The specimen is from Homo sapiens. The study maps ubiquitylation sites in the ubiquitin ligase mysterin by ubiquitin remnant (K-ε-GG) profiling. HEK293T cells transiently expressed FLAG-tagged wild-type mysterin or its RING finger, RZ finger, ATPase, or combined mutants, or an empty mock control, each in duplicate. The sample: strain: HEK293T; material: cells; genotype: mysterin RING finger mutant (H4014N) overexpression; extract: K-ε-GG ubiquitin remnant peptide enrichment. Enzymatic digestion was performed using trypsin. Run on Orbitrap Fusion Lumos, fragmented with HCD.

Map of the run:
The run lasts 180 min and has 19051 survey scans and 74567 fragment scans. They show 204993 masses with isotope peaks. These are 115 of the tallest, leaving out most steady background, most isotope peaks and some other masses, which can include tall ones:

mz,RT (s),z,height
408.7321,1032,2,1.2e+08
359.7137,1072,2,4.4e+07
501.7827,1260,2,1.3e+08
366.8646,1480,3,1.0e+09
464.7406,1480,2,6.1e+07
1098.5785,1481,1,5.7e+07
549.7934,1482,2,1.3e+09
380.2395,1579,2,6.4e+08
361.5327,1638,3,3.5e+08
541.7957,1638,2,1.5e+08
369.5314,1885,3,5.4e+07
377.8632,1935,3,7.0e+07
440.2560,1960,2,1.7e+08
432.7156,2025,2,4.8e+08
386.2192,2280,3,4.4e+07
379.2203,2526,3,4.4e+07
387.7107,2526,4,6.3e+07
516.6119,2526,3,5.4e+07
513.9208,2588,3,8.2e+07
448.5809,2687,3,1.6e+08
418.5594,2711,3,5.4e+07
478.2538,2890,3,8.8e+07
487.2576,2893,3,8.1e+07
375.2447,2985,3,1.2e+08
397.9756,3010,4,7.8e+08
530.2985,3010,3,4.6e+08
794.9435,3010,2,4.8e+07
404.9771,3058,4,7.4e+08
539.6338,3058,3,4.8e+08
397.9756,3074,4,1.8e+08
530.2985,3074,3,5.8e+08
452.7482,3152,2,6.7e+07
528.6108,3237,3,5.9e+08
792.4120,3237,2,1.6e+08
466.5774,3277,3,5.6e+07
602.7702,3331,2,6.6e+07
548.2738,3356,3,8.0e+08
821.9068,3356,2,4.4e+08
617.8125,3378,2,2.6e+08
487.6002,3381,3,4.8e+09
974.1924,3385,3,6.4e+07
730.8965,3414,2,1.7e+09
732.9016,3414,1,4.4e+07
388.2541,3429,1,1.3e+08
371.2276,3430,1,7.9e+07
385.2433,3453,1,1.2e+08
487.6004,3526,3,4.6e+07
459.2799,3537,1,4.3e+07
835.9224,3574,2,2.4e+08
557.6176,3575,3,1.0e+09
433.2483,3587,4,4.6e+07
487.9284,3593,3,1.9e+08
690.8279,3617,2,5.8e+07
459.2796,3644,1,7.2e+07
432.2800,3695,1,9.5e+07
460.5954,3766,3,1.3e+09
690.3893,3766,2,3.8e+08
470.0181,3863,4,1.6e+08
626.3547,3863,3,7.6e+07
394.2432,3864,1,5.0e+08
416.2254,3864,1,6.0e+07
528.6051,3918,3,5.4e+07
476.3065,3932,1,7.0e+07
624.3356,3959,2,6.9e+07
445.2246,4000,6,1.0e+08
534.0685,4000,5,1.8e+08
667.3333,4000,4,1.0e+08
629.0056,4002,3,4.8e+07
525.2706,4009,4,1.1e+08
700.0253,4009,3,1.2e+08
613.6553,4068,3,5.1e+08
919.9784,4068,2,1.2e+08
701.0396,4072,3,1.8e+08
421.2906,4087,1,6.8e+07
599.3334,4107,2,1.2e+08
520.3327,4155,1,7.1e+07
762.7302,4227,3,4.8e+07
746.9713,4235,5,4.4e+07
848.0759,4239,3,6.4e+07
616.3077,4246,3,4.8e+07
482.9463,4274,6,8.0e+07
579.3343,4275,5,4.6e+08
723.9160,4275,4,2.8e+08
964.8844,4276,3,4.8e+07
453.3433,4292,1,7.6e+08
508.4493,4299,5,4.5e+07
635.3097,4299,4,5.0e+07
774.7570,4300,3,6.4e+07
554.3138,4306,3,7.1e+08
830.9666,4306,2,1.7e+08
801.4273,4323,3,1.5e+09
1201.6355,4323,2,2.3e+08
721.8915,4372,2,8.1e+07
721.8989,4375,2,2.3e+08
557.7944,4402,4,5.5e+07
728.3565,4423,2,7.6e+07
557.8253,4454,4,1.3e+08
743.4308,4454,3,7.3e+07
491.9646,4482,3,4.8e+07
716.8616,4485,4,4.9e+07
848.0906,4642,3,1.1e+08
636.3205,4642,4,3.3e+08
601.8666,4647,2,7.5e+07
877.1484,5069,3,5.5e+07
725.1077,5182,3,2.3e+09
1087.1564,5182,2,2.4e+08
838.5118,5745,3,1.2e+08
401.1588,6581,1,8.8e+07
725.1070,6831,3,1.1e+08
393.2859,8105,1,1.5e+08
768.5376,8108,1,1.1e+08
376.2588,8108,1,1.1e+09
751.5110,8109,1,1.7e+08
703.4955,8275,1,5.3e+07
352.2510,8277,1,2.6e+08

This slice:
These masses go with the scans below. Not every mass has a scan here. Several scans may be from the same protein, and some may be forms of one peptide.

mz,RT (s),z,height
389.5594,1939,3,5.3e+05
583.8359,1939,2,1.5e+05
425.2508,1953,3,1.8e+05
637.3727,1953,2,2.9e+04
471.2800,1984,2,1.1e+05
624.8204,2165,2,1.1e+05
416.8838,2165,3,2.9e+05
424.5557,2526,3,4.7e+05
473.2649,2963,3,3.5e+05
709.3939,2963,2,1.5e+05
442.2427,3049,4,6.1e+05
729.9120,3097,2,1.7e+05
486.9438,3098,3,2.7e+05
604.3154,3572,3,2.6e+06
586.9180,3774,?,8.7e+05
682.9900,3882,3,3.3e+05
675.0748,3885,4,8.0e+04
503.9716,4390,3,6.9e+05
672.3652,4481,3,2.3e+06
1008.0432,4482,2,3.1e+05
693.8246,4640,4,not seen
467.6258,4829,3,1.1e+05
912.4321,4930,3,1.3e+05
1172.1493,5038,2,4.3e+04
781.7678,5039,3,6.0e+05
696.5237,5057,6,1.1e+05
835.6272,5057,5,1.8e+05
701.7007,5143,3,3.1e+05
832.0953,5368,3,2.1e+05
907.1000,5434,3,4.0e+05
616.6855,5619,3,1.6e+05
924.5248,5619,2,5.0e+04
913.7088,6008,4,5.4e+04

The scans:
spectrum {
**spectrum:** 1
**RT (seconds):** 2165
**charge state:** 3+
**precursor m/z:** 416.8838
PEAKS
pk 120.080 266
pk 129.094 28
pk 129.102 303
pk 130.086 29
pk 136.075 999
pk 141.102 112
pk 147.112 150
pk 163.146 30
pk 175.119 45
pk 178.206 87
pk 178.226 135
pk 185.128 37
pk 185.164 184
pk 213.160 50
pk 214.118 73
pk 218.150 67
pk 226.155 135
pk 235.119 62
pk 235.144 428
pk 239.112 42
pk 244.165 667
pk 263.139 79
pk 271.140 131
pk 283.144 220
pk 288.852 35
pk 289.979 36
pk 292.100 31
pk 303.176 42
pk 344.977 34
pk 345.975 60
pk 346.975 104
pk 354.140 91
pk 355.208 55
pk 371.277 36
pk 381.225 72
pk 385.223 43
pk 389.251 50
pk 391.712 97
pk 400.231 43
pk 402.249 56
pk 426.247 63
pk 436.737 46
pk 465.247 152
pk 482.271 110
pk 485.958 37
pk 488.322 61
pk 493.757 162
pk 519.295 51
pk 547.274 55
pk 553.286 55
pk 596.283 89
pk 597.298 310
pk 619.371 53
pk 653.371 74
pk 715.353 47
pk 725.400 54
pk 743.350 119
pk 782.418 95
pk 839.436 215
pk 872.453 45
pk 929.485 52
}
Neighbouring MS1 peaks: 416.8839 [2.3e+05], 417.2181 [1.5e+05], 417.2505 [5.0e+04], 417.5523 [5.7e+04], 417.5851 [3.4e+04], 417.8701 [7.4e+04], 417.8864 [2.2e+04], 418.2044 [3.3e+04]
ID: VYFK(+114.04)DTHPK
P(correct): 99%
Could also be: none close
Source protein: NADH-cytochrome b5 reductase 3 (CYB5R3, P00387)
Interpreted peaks:
imm. Y: 136.075
y2: 244.165
a2: 235.144
y5: 597.298
y1-H2O: 129.102
imm. F: 120.080
y6: 839.436
y7^2: 493.757
y4-NH3: 465.247
y1: 147.112
y2-H2O: 226.155
y4: 482.271
internal-DTH: 354.140
internal-K(+114.04)DTH: 596.283
b2: 263.139
y3: 381.225
internal-HP: 235.119
internal-TH: 239.112
y1-NH3: 130.086

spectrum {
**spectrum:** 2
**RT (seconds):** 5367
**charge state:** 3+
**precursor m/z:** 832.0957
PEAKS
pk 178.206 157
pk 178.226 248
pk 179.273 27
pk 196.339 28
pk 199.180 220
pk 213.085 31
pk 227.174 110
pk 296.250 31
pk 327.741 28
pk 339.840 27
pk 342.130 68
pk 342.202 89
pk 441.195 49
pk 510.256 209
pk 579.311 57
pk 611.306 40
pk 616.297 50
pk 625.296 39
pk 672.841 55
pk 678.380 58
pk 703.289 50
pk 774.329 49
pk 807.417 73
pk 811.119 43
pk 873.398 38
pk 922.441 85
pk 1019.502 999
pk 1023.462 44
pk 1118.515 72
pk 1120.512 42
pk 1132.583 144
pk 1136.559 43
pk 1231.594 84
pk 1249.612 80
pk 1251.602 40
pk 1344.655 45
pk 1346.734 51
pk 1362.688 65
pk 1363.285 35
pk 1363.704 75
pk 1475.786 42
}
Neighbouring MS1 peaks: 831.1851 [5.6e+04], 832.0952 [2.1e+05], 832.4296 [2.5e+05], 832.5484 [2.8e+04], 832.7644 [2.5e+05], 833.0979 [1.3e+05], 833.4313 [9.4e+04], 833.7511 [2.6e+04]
ID: ILDYSDK(+114.04)QATLIPDEVFDAVK
P(correct): 99%
Could also be: none close
Source protein: Leucine-rich repeat-containing protein 40 (LRRC40, Q9H9A6)
Interpreted peaks:
y9: 1019.502
a2: 199.180
y9^2: 510.256
y10: 1132.583
b2: 227.174
b3: 342.202
y8: 922.441
b10-H2O: 1231.594
b10: 1249.612
y7: 807.417
internal-PDE: 342.130
b11: 1362.688
y6: 678.380
y5: 579.311
b11-H2O^2: 672.841
y12: 1346.734
b10-H2O^2: 616.297
internal-PDEVFD: 703.289
internal-PDEV: 441.195
b11-H2O: 1344.655
b12: 1475.786
b10^2: 625.296
internal-PD: 213.085

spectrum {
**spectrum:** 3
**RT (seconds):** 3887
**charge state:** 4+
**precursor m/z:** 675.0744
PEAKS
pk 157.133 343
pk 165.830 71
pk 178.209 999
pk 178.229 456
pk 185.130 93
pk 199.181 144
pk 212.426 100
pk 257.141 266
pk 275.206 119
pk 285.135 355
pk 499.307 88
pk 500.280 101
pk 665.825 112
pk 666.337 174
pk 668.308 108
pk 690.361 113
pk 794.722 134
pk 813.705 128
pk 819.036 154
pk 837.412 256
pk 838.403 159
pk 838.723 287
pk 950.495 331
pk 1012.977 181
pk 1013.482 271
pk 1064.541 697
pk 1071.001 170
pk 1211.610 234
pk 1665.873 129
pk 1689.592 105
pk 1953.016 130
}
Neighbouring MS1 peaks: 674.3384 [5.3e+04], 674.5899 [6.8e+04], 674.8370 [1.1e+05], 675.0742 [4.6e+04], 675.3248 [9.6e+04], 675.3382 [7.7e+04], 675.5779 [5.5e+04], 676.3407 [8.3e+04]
ID: AIMK(+114.04)DPDDHTVC(+57.02)HLLFANQTEK
P(correct): 60%
Could also be: none close
Source protein: NADH-cytochrome b5 reductase 3 (CYB5R3, P00387), if the peptide is right
Interpreted peaks:
a2: 157.133
y8: 950.495
y17^2 13C: 1013.482
y7: 837.412
y17^2: 1012.977
y20^3: 838.403
y19^3: 794.722
b2: 185.130

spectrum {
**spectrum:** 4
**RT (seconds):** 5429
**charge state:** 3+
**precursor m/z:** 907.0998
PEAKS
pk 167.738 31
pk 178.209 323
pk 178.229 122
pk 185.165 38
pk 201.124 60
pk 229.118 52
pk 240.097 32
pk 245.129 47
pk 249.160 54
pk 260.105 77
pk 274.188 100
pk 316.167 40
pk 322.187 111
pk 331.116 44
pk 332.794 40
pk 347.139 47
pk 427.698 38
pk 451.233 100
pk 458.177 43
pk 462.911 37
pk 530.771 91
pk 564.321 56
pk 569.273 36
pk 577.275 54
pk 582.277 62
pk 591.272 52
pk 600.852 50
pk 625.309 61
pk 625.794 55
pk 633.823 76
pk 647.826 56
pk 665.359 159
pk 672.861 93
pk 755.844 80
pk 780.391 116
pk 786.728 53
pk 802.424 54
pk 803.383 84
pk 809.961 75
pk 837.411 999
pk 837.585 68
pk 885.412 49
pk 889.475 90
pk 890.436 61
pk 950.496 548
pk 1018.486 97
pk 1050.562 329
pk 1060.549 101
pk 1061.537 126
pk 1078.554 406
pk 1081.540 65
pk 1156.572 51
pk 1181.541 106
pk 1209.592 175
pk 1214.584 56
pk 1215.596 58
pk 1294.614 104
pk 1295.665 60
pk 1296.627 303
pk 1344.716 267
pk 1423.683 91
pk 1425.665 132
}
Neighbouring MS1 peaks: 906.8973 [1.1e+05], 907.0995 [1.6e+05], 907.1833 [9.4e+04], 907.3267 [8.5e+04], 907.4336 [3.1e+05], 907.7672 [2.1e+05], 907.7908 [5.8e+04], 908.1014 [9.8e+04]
ID: FPAGGK(+114.04)MSQYLESMQIGDTIEFR
P(correct): 99%
Could also be: none close
Source protein: NADH-cytochrome b5 reductase 3 (CYB5R3, P00387)
Interpreted peaks:
y7: 837.411
y8: 950.496
y9: 1078.554
y11: 1296.627
y10: 1209.592
y5: 665.359
y12: 1425.665
y9-NH3: 1061.537
y6: 780.391
y2: 322.187
b10: 1181.541
b11: 1294.614
y9-H2O: 1060.549
y3: 451.233
b9: 1018.486
y9-H2O^2: 530.771
b12: 1423.683
b7: 803.383
b13^2: 755.844
internal-MQ: 260.105
b10-H2O^2: 582.277
b8: 890.436
b11^2: 647.826
y4: 564.321
b10^2: 591.272
b15^2: 885.412
b2: 245.129
internal-MSQ: 347.139
b3: 316.167

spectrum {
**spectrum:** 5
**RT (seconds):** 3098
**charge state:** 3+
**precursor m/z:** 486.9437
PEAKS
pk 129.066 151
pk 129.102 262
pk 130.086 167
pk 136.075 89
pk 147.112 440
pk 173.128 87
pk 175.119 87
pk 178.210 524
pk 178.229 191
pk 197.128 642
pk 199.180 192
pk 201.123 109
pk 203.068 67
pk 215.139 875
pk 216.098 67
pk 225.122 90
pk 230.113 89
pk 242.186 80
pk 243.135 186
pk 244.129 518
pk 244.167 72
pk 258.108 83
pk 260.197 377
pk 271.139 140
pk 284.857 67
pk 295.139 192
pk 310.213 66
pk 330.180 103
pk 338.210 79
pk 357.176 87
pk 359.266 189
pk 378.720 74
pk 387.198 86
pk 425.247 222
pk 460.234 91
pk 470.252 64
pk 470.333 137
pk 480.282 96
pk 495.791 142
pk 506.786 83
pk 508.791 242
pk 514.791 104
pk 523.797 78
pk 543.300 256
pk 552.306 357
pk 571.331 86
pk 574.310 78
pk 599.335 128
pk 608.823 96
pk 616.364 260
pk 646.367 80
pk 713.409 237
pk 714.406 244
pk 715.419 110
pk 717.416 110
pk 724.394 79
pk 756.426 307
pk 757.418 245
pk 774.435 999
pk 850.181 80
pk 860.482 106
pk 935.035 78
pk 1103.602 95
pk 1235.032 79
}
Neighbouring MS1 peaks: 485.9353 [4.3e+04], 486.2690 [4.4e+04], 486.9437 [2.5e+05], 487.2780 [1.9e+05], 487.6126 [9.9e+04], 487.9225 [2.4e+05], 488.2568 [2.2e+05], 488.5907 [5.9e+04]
ID: EIISK(+114.04)GTQEVLK
P(correct): 99%
Could also be: none close
Source protein: Leucine-rich repeat-containing protein 40 (LRRC40, Q9H9A6)
Interpreted peaks:
y7: 774.435
a2: 215.139
y1: 147.112
y2: 260.197
y9^2: 552.306
y7-H2O: 756.426
y1-H2O: 129.102
y5: 616.364
y9-H2O^2: 543.300
y7-NH3: 757.418
y8^2: 508.791
y3: 359.266
b2: 243.135
y1-NH3: 130.086
y5-NH3: 599.335
y6: 717.416
internal-IS: 201.123
y9: 1103.602
b2-H2O: 225.122
internal-TQ: 230.113
internal-IS-CO: 173.128
internal-QEV: 357.176
internal-SK(+114.04)G: 387.198
internal-QE: 258.108
y2-H2O: 242.186
b6-H2O: 724.394
b3-H2O: 338.210
y7-H2O^2: 378.720

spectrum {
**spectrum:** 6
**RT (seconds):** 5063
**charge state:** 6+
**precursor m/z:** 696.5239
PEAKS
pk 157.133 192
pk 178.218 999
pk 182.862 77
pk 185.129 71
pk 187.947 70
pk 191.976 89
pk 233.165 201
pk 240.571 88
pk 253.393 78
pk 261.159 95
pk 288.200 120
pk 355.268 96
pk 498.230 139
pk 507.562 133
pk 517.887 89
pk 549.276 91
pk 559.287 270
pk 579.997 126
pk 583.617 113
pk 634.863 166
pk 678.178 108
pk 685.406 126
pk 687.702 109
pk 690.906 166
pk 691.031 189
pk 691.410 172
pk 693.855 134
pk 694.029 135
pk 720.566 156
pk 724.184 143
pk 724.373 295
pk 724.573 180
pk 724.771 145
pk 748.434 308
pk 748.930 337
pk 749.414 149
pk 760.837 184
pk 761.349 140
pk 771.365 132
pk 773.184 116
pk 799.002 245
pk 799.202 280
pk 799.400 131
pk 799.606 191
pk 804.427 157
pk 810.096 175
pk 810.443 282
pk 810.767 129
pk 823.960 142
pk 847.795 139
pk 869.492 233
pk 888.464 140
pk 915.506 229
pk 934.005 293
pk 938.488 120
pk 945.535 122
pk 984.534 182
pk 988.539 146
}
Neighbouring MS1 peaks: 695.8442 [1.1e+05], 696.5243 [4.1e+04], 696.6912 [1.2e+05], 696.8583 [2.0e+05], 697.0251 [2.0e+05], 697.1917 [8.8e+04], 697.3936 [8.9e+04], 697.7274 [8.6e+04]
ID: AIMKDPDDHTVC(+57.02)HLLFANQTEK(+114.04)DILLRPELEELR
P(correct): 90%
Could also be: none close
Source protein: NADH-cytochrome b5 reductase 3 (CYB5R3, P00387)
Interpreted peaks:
y12^2 13C: 748.930
y12^2: 748.434
y14^2: 934.005
b5: 559.287
y13^2: 869.492
a2: 157.133
b13^2: 760.837
y15^2: 984.534
y19^3: 810.096
y11^2 13C: 691.410
y11^2: 690.906
y20^3: 847.795
b13^3: 507.562
b7: 771.365
y13^3: 579.997
y2: 288.200
b2: 185.129

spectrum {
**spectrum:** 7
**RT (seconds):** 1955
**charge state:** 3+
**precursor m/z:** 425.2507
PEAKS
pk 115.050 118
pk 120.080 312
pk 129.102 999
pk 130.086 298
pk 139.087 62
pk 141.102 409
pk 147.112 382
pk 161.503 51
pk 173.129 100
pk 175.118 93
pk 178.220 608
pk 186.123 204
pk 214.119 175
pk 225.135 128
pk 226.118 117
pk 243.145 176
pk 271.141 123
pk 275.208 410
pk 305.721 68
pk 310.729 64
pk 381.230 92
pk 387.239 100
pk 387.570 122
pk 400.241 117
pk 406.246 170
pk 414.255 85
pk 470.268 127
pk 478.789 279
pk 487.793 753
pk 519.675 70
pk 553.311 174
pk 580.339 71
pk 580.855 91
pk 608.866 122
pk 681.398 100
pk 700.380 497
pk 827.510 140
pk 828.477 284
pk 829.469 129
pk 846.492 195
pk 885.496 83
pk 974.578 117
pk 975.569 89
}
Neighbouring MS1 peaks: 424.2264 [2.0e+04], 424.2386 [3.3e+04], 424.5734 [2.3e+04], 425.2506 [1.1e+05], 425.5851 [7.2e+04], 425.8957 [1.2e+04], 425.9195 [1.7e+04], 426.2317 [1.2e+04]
ID: GK(+114.04)FAIRPDKK
P(correct): 99%
Could also be: none close
Source protein: NADH-cytochrome b5 reductase 3 (CYB5R3, P00387)
Interpreted peaks:
y1-H2O: 129.102
y8^2: 487.793
y2: 275.208
y1: 147.112
imm. F: 120.080
y1-NH3: 130.086
y8-H2O^2: 478.789
y9^3: 406.246
y7: 827.510
y9^2: 608.866
y8: 974.578
y7^2: 414.255

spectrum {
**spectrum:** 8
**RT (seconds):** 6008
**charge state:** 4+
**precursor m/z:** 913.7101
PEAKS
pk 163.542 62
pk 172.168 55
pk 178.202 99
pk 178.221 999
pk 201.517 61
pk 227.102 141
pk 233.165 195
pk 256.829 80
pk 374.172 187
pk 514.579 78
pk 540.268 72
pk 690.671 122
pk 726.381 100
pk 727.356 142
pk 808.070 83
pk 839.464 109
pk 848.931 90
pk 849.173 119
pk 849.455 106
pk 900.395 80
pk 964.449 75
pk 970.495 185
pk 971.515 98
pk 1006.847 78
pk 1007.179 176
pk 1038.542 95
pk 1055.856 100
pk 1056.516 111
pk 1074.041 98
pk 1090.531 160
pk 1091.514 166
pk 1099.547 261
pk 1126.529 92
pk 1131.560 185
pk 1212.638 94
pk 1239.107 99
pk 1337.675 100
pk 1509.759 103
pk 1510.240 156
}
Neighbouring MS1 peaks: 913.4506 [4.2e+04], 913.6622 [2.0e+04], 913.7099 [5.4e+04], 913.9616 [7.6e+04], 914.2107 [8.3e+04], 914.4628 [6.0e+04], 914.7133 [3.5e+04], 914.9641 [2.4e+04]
ID: FLPEFPSC(+57.02)SLLK(+114.04)ELHVGENQIEMLEAEHLK
P(correct): 90%
Could also be: none close
Source protein: Leucine-rich repeat-containing protein 40 (LRRC40, Q9H9A6)
Interpreted peaks:
y9: 1099.547
a2: 233.165
internal-PEF: 374.172
y8: 970.495
b28^3: 1131.560
y25^3 13C: 1007.179
b18-H2O^2: 1090.531
y7: 839.464
y25^2: 1509.759
y26^3: 1055.856
y6: 726.381
y22^2: 1337.675
y10: 1212.638
y25^3: 1006.847

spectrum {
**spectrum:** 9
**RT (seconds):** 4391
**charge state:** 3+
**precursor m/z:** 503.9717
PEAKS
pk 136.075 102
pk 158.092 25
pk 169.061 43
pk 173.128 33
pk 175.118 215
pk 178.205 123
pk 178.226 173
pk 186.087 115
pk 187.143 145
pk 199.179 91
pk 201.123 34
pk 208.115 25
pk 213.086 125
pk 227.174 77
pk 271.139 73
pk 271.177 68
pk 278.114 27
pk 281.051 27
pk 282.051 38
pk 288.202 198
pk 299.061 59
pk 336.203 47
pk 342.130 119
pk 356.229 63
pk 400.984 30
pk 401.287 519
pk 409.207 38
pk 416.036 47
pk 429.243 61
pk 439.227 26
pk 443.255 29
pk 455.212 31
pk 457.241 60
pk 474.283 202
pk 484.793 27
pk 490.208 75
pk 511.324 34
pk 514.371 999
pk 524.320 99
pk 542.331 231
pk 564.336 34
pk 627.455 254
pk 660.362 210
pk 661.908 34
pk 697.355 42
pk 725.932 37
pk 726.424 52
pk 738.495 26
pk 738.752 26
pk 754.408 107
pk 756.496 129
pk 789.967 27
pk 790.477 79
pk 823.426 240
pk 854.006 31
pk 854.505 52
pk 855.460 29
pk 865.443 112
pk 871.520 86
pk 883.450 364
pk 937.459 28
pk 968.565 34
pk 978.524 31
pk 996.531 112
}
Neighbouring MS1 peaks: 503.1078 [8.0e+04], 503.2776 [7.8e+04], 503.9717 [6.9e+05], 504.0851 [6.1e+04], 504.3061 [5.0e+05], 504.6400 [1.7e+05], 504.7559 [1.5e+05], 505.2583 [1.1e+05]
ID: LK(+114.04)SVPDEIILLR
P(correct): 99%
Could also be: none close
Source protein: Leucine-rich repeat-containing protein 40 (LRRC40, Q9H9A6)
Interpreted peaks:
y4: 514.371
y3: 401.287
b7: 883.450
y5: 627.455
b4: 542.331
y1: 175.118
y2: 288.202
y6: 756.496
internal-PD: 213.086
internal-PDE: 342.130
b8: 996.531
b7-H2O: 865.443
b6: 754.408
b4-H2O: 524.320
internal-II-CO: 199.179
y7: 871.520
internal-II: 227.174
y2-NH3: 271.177
b2: 356.229
internal-K(+114.04)SV: 429.243
y7-NH3: 854.505
y8: 968.565
b8-H2O: 978.524
internal-PDEI: 455.212
b3: 443.255
a7: 855.460
y8^2: 484.793
y6-H2O: 738.495
y1-NH3: 158.092

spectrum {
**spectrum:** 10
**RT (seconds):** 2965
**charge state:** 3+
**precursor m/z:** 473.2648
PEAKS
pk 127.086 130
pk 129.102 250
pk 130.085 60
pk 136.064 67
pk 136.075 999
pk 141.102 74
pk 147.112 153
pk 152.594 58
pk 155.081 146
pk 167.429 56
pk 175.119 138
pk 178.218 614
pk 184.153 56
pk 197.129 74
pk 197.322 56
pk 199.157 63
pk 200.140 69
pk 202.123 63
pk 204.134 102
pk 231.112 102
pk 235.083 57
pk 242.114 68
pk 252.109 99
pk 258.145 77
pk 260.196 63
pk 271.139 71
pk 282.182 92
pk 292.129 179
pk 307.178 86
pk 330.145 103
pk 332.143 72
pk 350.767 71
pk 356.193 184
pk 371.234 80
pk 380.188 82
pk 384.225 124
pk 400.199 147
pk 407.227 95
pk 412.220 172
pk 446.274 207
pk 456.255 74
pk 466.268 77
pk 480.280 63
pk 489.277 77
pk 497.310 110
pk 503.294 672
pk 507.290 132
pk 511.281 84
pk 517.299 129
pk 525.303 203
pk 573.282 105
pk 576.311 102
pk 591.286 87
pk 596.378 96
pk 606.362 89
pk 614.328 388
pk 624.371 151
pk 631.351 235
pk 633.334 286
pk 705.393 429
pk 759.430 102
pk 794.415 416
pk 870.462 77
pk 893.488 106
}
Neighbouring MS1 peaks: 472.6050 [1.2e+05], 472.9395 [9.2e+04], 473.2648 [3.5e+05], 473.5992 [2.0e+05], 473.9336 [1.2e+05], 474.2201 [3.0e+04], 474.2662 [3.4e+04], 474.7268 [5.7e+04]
ID: GPSGLLVYQGK(+114.04)GK
P(correct): 99%
Could also be: none close
Source protein: NADH-cytochrome b5 reductase 3 (CYB5R3, P00387)
Interpreted peaks:
imm. Y: 136.075
y4: 503.294
y6: 794.415
y5-NH3: 614.328
y1-H2O: 129.102
y5: 631.351
y3: 446.274
b6: 525.303
internal-YQ: 292.129
b5: 412.220
y1: 147.112
b7: 624.371
b2: 155.081
b6-H2O: 507.290
a2: 127.086
a5: 384.225
a6: 497.310
y7: 893.488
y2: 204.134
a7: 596.378
b7-H2O: 606.362
internal-YQGK(+114.04): 591.286
internal-SGL: 258.145
b3: 242.114
y1-NH3: 130.085

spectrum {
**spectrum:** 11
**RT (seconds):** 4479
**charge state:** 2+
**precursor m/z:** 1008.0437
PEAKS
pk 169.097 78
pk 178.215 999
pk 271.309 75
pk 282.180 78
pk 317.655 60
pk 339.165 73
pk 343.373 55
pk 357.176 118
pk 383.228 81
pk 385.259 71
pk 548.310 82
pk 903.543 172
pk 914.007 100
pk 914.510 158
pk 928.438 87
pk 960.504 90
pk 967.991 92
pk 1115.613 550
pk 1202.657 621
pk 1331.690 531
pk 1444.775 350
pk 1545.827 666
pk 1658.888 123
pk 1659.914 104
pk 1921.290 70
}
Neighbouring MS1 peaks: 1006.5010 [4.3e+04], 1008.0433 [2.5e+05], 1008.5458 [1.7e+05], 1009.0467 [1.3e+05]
ID: STPAITLESPDIK(+114.04)YPLR
P(correct): 99%
Could also be: none close
Source protein: NADH-cytochrome b5 reductase 3 (CYB5R3, P00387)
Interpreted peaks:
y12: 1545.827
y9: 1202.657
y8: 1115.613
y10: 1331.690
y11: 1444.775
y6: 903.543
y15^2 13C: 914.510
y13: 1658.888
b4: 357.176
y15^2: 914.007
y4: 548.310
internal-TPAI: 383.228
internal-PA: 169.097
internal-PAI: 282.180
b4-H2O: 339.165
y3: 385.259

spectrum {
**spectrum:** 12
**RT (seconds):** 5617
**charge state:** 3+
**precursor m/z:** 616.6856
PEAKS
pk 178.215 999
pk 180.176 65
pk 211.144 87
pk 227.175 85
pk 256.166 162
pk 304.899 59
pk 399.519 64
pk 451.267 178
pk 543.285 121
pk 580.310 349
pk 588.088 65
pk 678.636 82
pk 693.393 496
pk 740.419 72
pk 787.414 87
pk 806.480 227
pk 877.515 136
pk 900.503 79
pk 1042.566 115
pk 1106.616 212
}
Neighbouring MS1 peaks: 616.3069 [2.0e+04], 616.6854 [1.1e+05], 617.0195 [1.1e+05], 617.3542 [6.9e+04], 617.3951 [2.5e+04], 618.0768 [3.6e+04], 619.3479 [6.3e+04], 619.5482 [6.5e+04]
ID: AAILMK(+114.04)GTAAILEYLR
P(correct): 99%
Could also be: none close
Source protein: Leucine-rich repeat-containing protein 40 (LRRC40, Q9H9A6)
Interpreted peaks:
y5: 693.393
y4: 580.310
y6: 806.480
y10: 1106.616
y3: 451.267
b3: 256.166
y7: 877.515
b10: 1042.566
internal-IL: 227.175
b8: 900.503

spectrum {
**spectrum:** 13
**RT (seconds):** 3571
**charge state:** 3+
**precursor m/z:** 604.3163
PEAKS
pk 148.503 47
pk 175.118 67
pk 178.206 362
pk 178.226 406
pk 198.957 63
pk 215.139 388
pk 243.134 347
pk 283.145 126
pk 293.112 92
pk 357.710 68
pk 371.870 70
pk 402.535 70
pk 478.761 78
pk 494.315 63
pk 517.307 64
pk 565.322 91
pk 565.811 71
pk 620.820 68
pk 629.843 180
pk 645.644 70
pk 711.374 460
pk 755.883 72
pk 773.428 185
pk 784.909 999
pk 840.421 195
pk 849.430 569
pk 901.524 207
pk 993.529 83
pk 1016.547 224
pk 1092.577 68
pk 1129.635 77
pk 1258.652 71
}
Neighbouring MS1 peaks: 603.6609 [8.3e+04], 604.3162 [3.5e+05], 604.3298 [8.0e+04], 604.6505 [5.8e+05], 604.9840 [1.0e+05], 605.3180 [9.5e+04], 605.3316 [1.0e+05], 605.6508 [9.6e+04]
ID: IEFYELDKK(+114.04)ENIR
P(correct): 98%
Could also be: none close
Source protein: Phosphomannomutase 2 (PMM2, O15305)
Interpreted peaks:
y11^2: 784.909
y12^2: 849.430
y10^2: 711.374
a2: 215.139
b2: 243.134
y7: 1016.547
y6: 901.524
y12-H2O^2: 840.421
y5: 773.428
y9^2: 629.843
internal-YE: 293.112
y8^2: 565.322
y8: 1129.635
y1: 175.118

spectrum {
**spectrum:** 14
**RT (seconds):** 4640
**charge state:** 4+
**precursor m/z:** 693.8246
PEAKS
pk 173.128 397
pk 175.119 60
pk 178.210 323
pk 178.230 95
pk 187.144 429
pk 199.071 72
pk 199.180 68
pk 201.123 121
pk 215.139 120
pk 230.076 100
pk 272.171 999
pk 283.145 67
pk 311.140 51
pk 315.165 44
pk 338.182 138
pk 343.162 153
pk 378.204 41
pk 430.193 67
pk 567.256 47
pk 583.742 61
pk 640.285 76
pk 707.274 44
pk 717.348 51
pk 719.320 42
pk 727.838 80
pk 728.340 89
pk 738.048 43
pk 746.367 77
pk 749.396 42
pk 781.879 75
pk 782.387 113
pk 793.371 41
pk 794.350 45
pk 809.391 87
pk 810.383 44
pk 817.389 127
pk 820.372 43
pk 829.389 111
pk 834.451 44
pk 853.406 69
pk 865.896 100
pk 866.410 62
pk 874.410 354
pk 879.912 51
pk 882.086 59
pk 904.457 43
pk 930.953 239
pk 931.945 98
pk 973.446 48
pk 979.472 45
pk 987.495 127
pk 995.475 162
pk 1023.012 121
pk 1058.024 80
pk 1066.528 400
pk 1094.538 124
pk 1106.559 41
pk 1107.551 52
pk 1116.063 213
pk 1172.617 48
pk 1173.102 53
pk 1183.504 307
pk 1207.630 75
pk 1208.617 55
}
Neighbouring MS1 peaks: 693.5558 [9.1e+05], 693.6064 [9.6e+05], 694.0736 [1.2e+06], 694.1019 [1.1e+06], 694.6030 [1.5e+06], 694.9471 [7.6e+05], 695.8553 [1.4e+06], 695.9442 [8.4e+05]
ID: TIYFFGDK(+114.04)TMPGGNDHEIFTDPR
P(correct): 90%
Could also be: none close
Source protein: Phosphomannomutase 2 (PMM2, O15305)
Interpreted peaks:
y2: 272.171
a2: 187.144
b2: 215.139
b12-NH3^2: 728.340
y13^2: 727.838
y1: 175.119
y13-NH3^2: 719.320
b3: 378.204

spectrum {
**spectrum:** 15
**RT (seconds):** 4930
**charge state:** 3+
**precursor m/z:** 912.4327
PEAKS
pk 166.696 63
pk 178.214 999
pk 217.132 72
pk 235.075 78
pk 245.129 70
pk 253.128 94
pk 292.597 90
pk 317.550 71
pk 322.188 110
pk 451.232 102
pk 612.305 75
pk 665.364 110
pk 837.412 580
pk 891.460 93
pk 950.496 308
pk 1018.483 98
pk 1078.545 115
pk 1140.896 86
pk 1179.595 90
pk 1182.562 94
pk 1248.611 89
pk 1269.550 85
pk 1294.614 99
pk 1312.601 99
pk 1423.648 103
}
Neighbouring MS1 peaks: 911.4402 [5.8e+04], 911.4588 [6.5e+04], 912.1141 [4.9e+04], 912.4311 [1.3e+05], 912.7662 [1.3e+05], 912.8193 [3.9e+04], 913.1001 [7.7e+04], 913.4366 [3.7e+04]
Compared with scan 4, the neutral mass is about 16.00 Da heavier. Recurring here: that scan's b9, b11, y2, y3, y5, y7, y8 and y9. Shifted by that mass: scan 4's y11 to 1312.601.
ID: FPAGGK(+114.04)MSQYLESM(+15.99)QIGDTIEFR
P(correct): 80%
Could also be: FPAGGK(+114.04)M(+15.99)SQYLESMQIGDTIEFR (10%)
The doubt is over which residue is modified.
Source protein: NADH-cytochrome b5 reductase 3 (CYB5R3, P00387)
Interpreted peaks, assuming the first:
y7: 837.412
y8: 950.496
y9: 1078.545
y5: 665.364
y2: 322.188
b12: 1423.648
y3: 451.232
b11: 1294.614
y11: 1312.601
b9: 1018.483
internal-SM(+15.99): 235.075
a2: 217.132
b2: 245.129

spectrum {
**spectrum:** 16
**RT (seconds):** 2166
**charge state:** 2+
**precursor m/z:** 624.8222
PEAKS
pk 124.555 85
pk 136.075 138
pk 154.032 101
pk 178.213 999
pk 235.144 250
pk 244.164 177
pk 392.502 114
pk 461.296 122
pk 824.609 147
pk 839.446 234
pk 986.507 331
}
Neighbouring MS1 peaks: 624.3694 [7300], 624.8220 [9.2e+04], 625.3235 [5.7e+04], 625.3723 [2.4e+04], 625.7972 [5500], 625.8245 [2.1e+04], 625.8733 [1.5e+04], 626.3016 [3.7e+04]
ID: VYFK(+114.04)DTHPK
P(correct): 90%
Could also be: none close
Source protein: NADH-cytochrome b5 reductase 3 (CYB5R3, P00387)
Interpreted peaks:
y7: 986.507
a2: 235.144
y6: 839.446
y2: 244.164
imm. Y: 136.075

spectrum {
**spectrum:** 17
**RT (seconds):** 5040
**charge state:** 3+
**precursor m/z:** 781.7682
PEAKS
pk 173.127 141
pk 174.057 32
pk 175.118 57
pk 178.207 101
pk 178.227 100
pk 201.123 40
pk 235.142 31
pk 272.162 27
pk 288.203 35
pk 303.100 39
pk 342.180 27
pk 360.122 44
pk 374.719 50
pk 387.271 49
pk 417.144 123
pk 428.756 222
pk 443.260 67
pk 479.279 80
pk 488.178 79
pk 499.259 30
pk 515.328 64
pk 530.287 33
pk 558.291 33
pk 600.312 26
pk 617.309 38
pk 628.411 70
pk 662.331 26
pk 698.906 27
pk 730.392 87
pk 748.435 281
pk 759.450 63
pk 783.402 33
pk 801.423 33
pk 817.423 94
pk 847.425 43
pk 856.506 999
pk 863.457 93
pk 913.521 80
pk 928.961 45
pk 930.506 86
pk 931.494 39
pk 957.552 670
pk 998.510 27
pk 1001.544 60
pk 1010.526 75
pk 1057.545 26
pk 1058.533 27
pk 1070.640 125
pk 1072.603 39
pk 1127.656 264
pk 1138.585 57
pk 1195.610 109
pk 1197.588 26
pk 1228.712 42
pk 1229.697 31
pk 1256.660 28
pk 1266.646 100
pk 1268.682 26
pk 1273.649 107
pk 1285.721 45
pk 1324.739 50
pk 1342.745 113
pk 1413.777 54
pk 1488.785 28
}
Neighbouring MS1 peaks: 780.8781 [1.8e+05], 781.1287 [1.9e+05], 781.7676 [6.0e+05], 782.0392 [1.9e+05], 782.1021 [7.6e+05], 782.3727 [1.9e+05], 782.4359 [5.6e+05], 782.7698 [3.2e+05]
ID: TVK(+114.04)SVGMIAGGTGITPMLQVIR
P(correct): 99%
Could also be: none close
Source protein: NADH-cytochrome b5 reductase 3 (CYB5R3, P00387)
Interpreted peaks:
y7: 856.506
y8: 957.552
y10: 1127.656
y7^2: 428.756
a2: 173.127
y9: 1070.640
y13: 1342.745
b13: 1273.649
b7: 817.423
b8: 930.506
y8^2: 479.279
y5: 628.411
b3: 443.260
y4: 515.328
y6: 759.450
b9: 1001.544
y1: 175.118
y14: 1413.777
y13-H2O: 1324.739
y3: 387.271
y12: 1285.721
y11: 1228.712
b2: 201.123
y2: 288.203
b4: 530.287
b11^2: 558.291
internal-TGI: 272.162
b12-NH3^2: 600.312

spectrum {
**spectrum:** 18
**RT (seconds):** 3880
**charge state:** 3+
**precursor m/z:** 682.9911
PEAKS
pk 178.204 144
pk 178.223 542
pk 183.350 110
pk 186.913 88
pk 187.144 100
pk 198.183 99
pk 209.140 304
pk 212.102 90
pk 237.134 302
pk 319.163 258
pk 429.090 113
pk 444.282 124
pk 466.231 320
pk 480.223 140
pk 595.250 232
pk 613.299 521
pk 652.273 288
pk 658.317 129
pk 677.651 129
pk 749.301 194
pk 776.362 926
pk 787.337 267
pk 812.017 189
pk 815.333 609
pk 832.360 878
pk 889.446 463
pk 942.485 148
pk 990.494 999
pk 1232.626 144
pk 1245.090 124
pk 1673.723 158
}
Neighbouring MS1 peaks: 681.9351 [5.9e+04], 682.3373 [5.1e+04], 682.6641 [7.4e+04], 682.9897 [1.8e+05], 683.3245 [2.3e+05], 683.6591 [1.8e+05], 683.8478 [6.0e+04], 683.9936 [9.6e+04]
ID: HVENDGYK(+114.04)TIYFFGDK
P(correct): 99%
Could also be: none close
Source protein: Phosphomannomutase 2 (PMM2, O15305)
Interpreted peaks:
y8: 990.494
y6: 776.362
b7: 815.333
y5: 613.299
y7: 889.446
y4: 466.231
a2: 209.140
b2: 237.134
b6: 652.273
a7: 787.337
y3: 319.163
b5: 595.250
y9: 1232.626
b4: 480.223

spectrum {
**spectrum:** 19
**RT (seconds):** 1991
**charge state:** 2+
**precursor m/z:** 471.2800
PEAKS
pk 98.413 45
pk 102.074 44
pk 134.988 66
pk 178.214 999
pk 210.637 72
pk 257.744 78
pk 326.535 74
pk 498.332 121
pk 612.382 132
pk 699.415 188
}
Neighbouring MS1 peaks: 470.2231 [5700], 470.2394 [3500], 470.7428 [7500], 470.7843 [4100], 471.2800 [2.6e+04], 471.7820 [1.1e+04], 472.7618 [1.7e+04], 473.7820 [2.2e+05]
ID: K(+114.04)SNPIIR
P(correct): 99%
Could also be: none close
Source protein: NADH-cytochrome b5 reductase 3 (CYB5R3, P00387)
Interpreted peaks:
y6: 699.415
y5: 612.382
y4: 498.332

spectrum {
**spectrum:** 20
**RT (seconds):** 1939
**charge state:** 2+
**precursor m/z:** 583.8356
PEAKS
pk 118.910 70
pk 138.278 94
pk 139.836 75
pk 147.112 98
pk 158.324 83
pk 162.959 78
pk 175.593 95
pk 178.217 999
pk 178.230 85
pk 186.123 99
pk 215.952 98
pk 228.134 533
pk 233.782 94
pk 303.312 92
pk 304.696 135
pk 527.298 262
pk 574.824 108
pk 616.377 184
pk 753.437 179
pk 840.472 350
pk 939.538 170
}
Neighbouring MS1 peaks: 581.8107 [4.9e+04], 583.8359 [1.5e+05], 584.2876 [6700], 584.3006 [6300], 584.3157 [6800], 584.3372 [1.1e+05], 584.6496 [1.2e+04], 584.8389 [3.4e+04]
ID: LNVSHNK(+114.04)LK
P(correct): 90%
Could also be: LNVSHNKLK(+114.04) (5%)
The doubt is over which residue is modified.
Source protein: Leucine-rich repeat-containing protein 40 (LRRC40, Q9H9A6)
Interpreted peaks, assuming the first:
b2: 228.134
y6: 840.472
y8^2: 527.298
y4: 616.377
y5: 753.437
y7: 939.538
precursor-H2O^2: 574.824
y1: 147.112

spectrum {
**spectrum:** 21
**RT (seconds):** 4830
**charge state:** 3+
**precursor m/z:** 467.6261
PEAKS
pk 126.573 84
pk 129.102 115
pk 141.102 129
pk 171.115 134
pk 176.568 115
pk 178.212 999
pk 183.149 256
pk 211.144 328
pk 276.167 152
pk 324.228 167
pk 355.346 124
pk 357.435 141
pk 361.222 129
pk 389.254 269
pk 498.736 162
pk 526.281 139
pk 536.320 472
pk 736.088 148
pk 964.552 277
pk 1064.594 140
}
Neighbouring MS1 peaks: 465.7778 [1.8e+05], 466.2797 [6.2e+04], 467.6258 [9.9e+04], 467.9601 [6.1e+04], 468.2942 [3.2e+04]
ID: LPLLSVK(+114.04)FLTR
P(correct): 99%
Could also be: none close
Source protein: Kelch-like protein 28 (KLHL28, Q9NXS3)
Interpreted peaks:
y4: 536.320
b2: 211.144
y7: 964.552
y3: 389.254
a2: 183.149
b3: 324.228
y2: 276.167

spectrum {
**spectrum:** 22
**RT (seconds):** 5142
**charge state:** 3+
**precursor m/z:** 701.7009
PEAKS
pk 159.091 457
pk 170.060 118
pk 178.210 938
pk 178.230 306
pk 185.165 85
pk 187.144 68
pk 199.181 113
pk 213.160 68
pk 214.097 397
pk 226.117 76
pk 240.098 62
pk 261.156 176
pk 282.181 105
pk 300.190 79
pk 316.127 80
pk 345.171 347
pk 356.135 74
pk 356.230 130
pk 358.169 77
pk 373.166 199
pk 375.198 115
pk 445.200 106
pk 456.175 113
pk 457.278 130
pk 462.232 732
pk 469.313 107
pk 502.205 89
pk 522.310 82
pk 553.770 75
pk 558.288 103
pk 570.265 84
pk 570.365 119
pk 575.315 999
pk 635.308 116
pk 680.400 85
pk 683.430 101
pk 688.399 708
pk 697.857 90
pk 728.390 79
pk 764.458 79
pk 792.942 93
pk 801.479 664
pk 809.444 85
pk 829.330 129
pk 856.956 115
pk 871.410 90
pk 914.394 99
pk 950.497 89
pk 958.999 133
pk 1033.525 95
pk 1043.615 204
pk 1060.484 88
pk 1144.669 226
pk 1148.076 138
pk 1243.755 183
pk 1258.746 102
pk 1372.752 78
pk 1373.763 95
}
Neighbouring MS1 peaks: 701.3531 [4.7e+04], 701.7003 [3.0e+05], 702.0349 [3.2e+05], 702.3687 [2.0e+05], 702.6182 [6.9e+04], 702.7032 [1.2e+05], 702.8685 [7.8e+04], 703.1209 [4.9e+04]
ID: WWEQTDLTK(+114.04)LIISNNK
P(correct): 99%
Could also be: none close
Source protein: Leucine-rich repeat-containing protein 40 (LRRC40, Q9H9A6)
Interpreted peaks:
y5: 575.315
y4: 462.232
y6: 688.399
y7: 801.479
imm. W: 159.091
a2: 345.171
y9: 1144.669
y8: 1043.615
b2: 373.166
y2: 261.156
y15^2: 958.999
internal-LTK(+114.04): 457.278
internal-K(+114.04)L: 356.230
b6-NH3: 829.330
internal-LTK(+114.04)L: 570.365
y3: 375.198
y14-H2O^2: 856.956
internal-K(+114.04)LI: 469.313
y4-NH3: 445.200
y5-NH3: 558.288
y11 13C: 1373.763
y13-NH3^2: 792.942
y15-NH3^2: 950.497
b3: 502.205
b8: 1060.484
y8^2: 522.310
internal-WE: 316.127
y11: 1372.752
y3-NH3: 358.169

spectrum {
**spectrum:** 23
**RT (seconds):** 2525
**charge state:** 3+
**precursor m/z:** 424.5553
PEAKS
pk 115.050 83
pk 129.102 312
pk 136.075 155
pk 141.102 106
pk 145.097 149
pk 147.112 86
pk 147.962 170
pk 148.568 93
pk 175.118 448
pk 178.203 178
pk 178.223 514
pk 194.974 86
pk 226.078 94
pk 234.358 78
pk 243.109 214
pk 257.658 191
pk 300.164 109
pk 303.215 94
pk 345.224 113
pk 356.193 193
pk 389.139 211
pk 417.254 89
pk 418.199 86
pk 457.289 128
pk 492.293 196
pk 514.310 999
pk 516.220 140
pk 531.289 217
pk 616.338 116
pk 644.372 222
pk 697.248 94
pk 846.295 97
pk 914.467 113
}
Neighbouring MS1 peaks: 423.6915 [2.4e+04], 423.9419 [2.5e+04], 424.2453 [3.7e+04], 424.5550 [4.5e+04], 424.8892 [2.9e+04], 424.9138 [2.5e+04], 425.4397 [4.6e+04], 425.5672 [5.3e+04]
ID: NQLC(+57.02)EIPK(+114.04)R
P(correct): 99%
Could also be: none close
Source protein: Leucine-rich repeat-containing protein 40 (LRRC40, Q9H9A6)
Interpreted peaks:
y3: 514.310
y1: 175.118
b2: 243.109
b3: 356.193
y3^2: 257.658
b4: 516.220
y2: 417.254

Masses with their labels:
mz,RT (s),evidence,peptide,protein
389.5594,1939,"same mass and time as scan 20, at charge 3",LNVSHNK(+114.04)LK (site uncertain),LRRC40
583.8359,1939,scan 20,LNVSHNK(+114.04)LK (site uncertain),LRRC40
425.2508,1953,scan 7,GK(+114.04)FAIRPDKK,CYB5R3
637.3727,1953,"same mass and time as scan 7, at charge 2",GK(+114.04)FAIRPDKK,CYB5R3
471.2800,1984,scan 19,K(+114.04)SNPIIR,CYB5R3
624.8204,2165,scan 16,VYFK(+114.04)DTHPK,CYB5R3
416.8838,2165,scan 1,VYFK(+114.04)DTHPK,CYB5R3
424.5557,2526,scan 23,NQLC(+57.02)EIPK(+114.04)R,LRRC40
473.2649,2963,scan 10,GPSGLLVYQGK(+114.04)GK,CYB5R3
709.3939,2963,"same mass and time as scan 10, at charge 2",GPSGLLVYQGK(+114.04)GK,CYB5R3
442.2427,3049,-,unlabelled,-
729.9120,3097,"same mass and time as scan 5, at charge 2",EIISK(+114.04)GTQEVLK,LRRC40
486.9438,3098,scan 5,EIISK(+114.04)GTQEVLK,LRRC40
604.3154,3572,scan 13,IEFYELDKK(+114.04)ENIR,PMM2
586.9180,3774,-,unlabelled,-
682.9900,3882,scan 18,HVENDGYK(+114.04)TIYFFGDK,PMM2
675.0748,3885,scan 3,AIMK(+114.04)DPDDHTVC(+57.02)HLLFANQTEK (uncertain),"CYB5R3, if the peptide is right"
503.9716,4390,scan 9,LK(+114.04)SVPDEIILLR,LRRC40
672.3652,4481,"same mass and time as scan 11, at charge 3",STPAITLESPDIK(+114.04)YPLR,CYB5R3
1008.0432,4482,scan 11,STPAITLESPDIK(+114.04)YPLR,CYB5R3
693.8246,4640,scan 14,TIYFFGDK(+114.04)TMPGGNDHEIFTDPR,PMM2
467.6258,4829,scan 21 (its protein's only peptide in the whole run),LPLLSVK(+114.04)FLTR,KLHL28 (rests on one peptide)
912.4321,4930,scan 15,FPAGGK(+114.04)MSQYLESM(+15.99)QIGDTIEFR (site uncertain),CYB5R3
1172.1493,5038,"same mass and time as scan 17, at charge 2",TVK(+114.04)SVGMIAGGTGITPMLQVIR,CYB5R3
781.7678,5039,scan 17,TVK(+114.04)SVGMIAGGTGITPMLQVIR,CYB5R3
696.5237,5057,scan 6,AIMKDPDDHTVC(+57.02)HLLFANQTEK(+114.04)DILLRPELEELR,CYB5R3
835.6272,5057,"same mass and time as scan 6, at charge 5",AIMKDPDDHTVC(+57.02)HLLFANQTEK(+114.04)DILLRPELEELR,CYB5R3
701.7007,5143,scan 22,WWEQTDLTK(+114.04)LIISNNK,LRRC40
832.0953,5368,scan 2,ILDYSDK(+114.04)QATLIPDEVFDAVK,LRRC40
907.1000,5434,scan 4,FPAGGK(+114.04)MSQYLESMQIGDTIEFR,CYB5R3
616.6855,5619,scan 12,AAILMK(+114.04)GTAAILEYLR,LRRC40
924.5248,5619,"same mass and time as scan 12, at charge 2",AAILMK(+114.04)GTAAILEYLR,LRRC40
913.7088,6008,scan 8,FLPEFPSC(+57.02)SLLK(+114.04)ELHVGENQIEMLEAEHLK,LRRC40

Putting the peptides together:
- Scans 1, 4, 6, 7, 10, 11, 15, 16, 17 and 19: 8 peptides of NADH-cytochrome b5 reductase 3 (CYB5R3, P00387). These scans cover residues 30-46 and 112-226 of its 301 residues. Scan 3 may belong here too.
- Scans 2, 5, 8, 9, 12, 20, 22 and 23: 8 peptides of Leucine-rich repeat-containing protein 40 (LRRC40, Q9H9A6). These scans cover residues 78-93, 133-141, 257-286, 301-312, 352-363, 403-423, 435-443 and 582-597 of its 602 residues.
- Scans 13, 14 and 18: 3 peptides of Phosphomannomutase 2 (PMM2, O15305). These scans cover residues 142-154 and 195-225 of its 246 residues.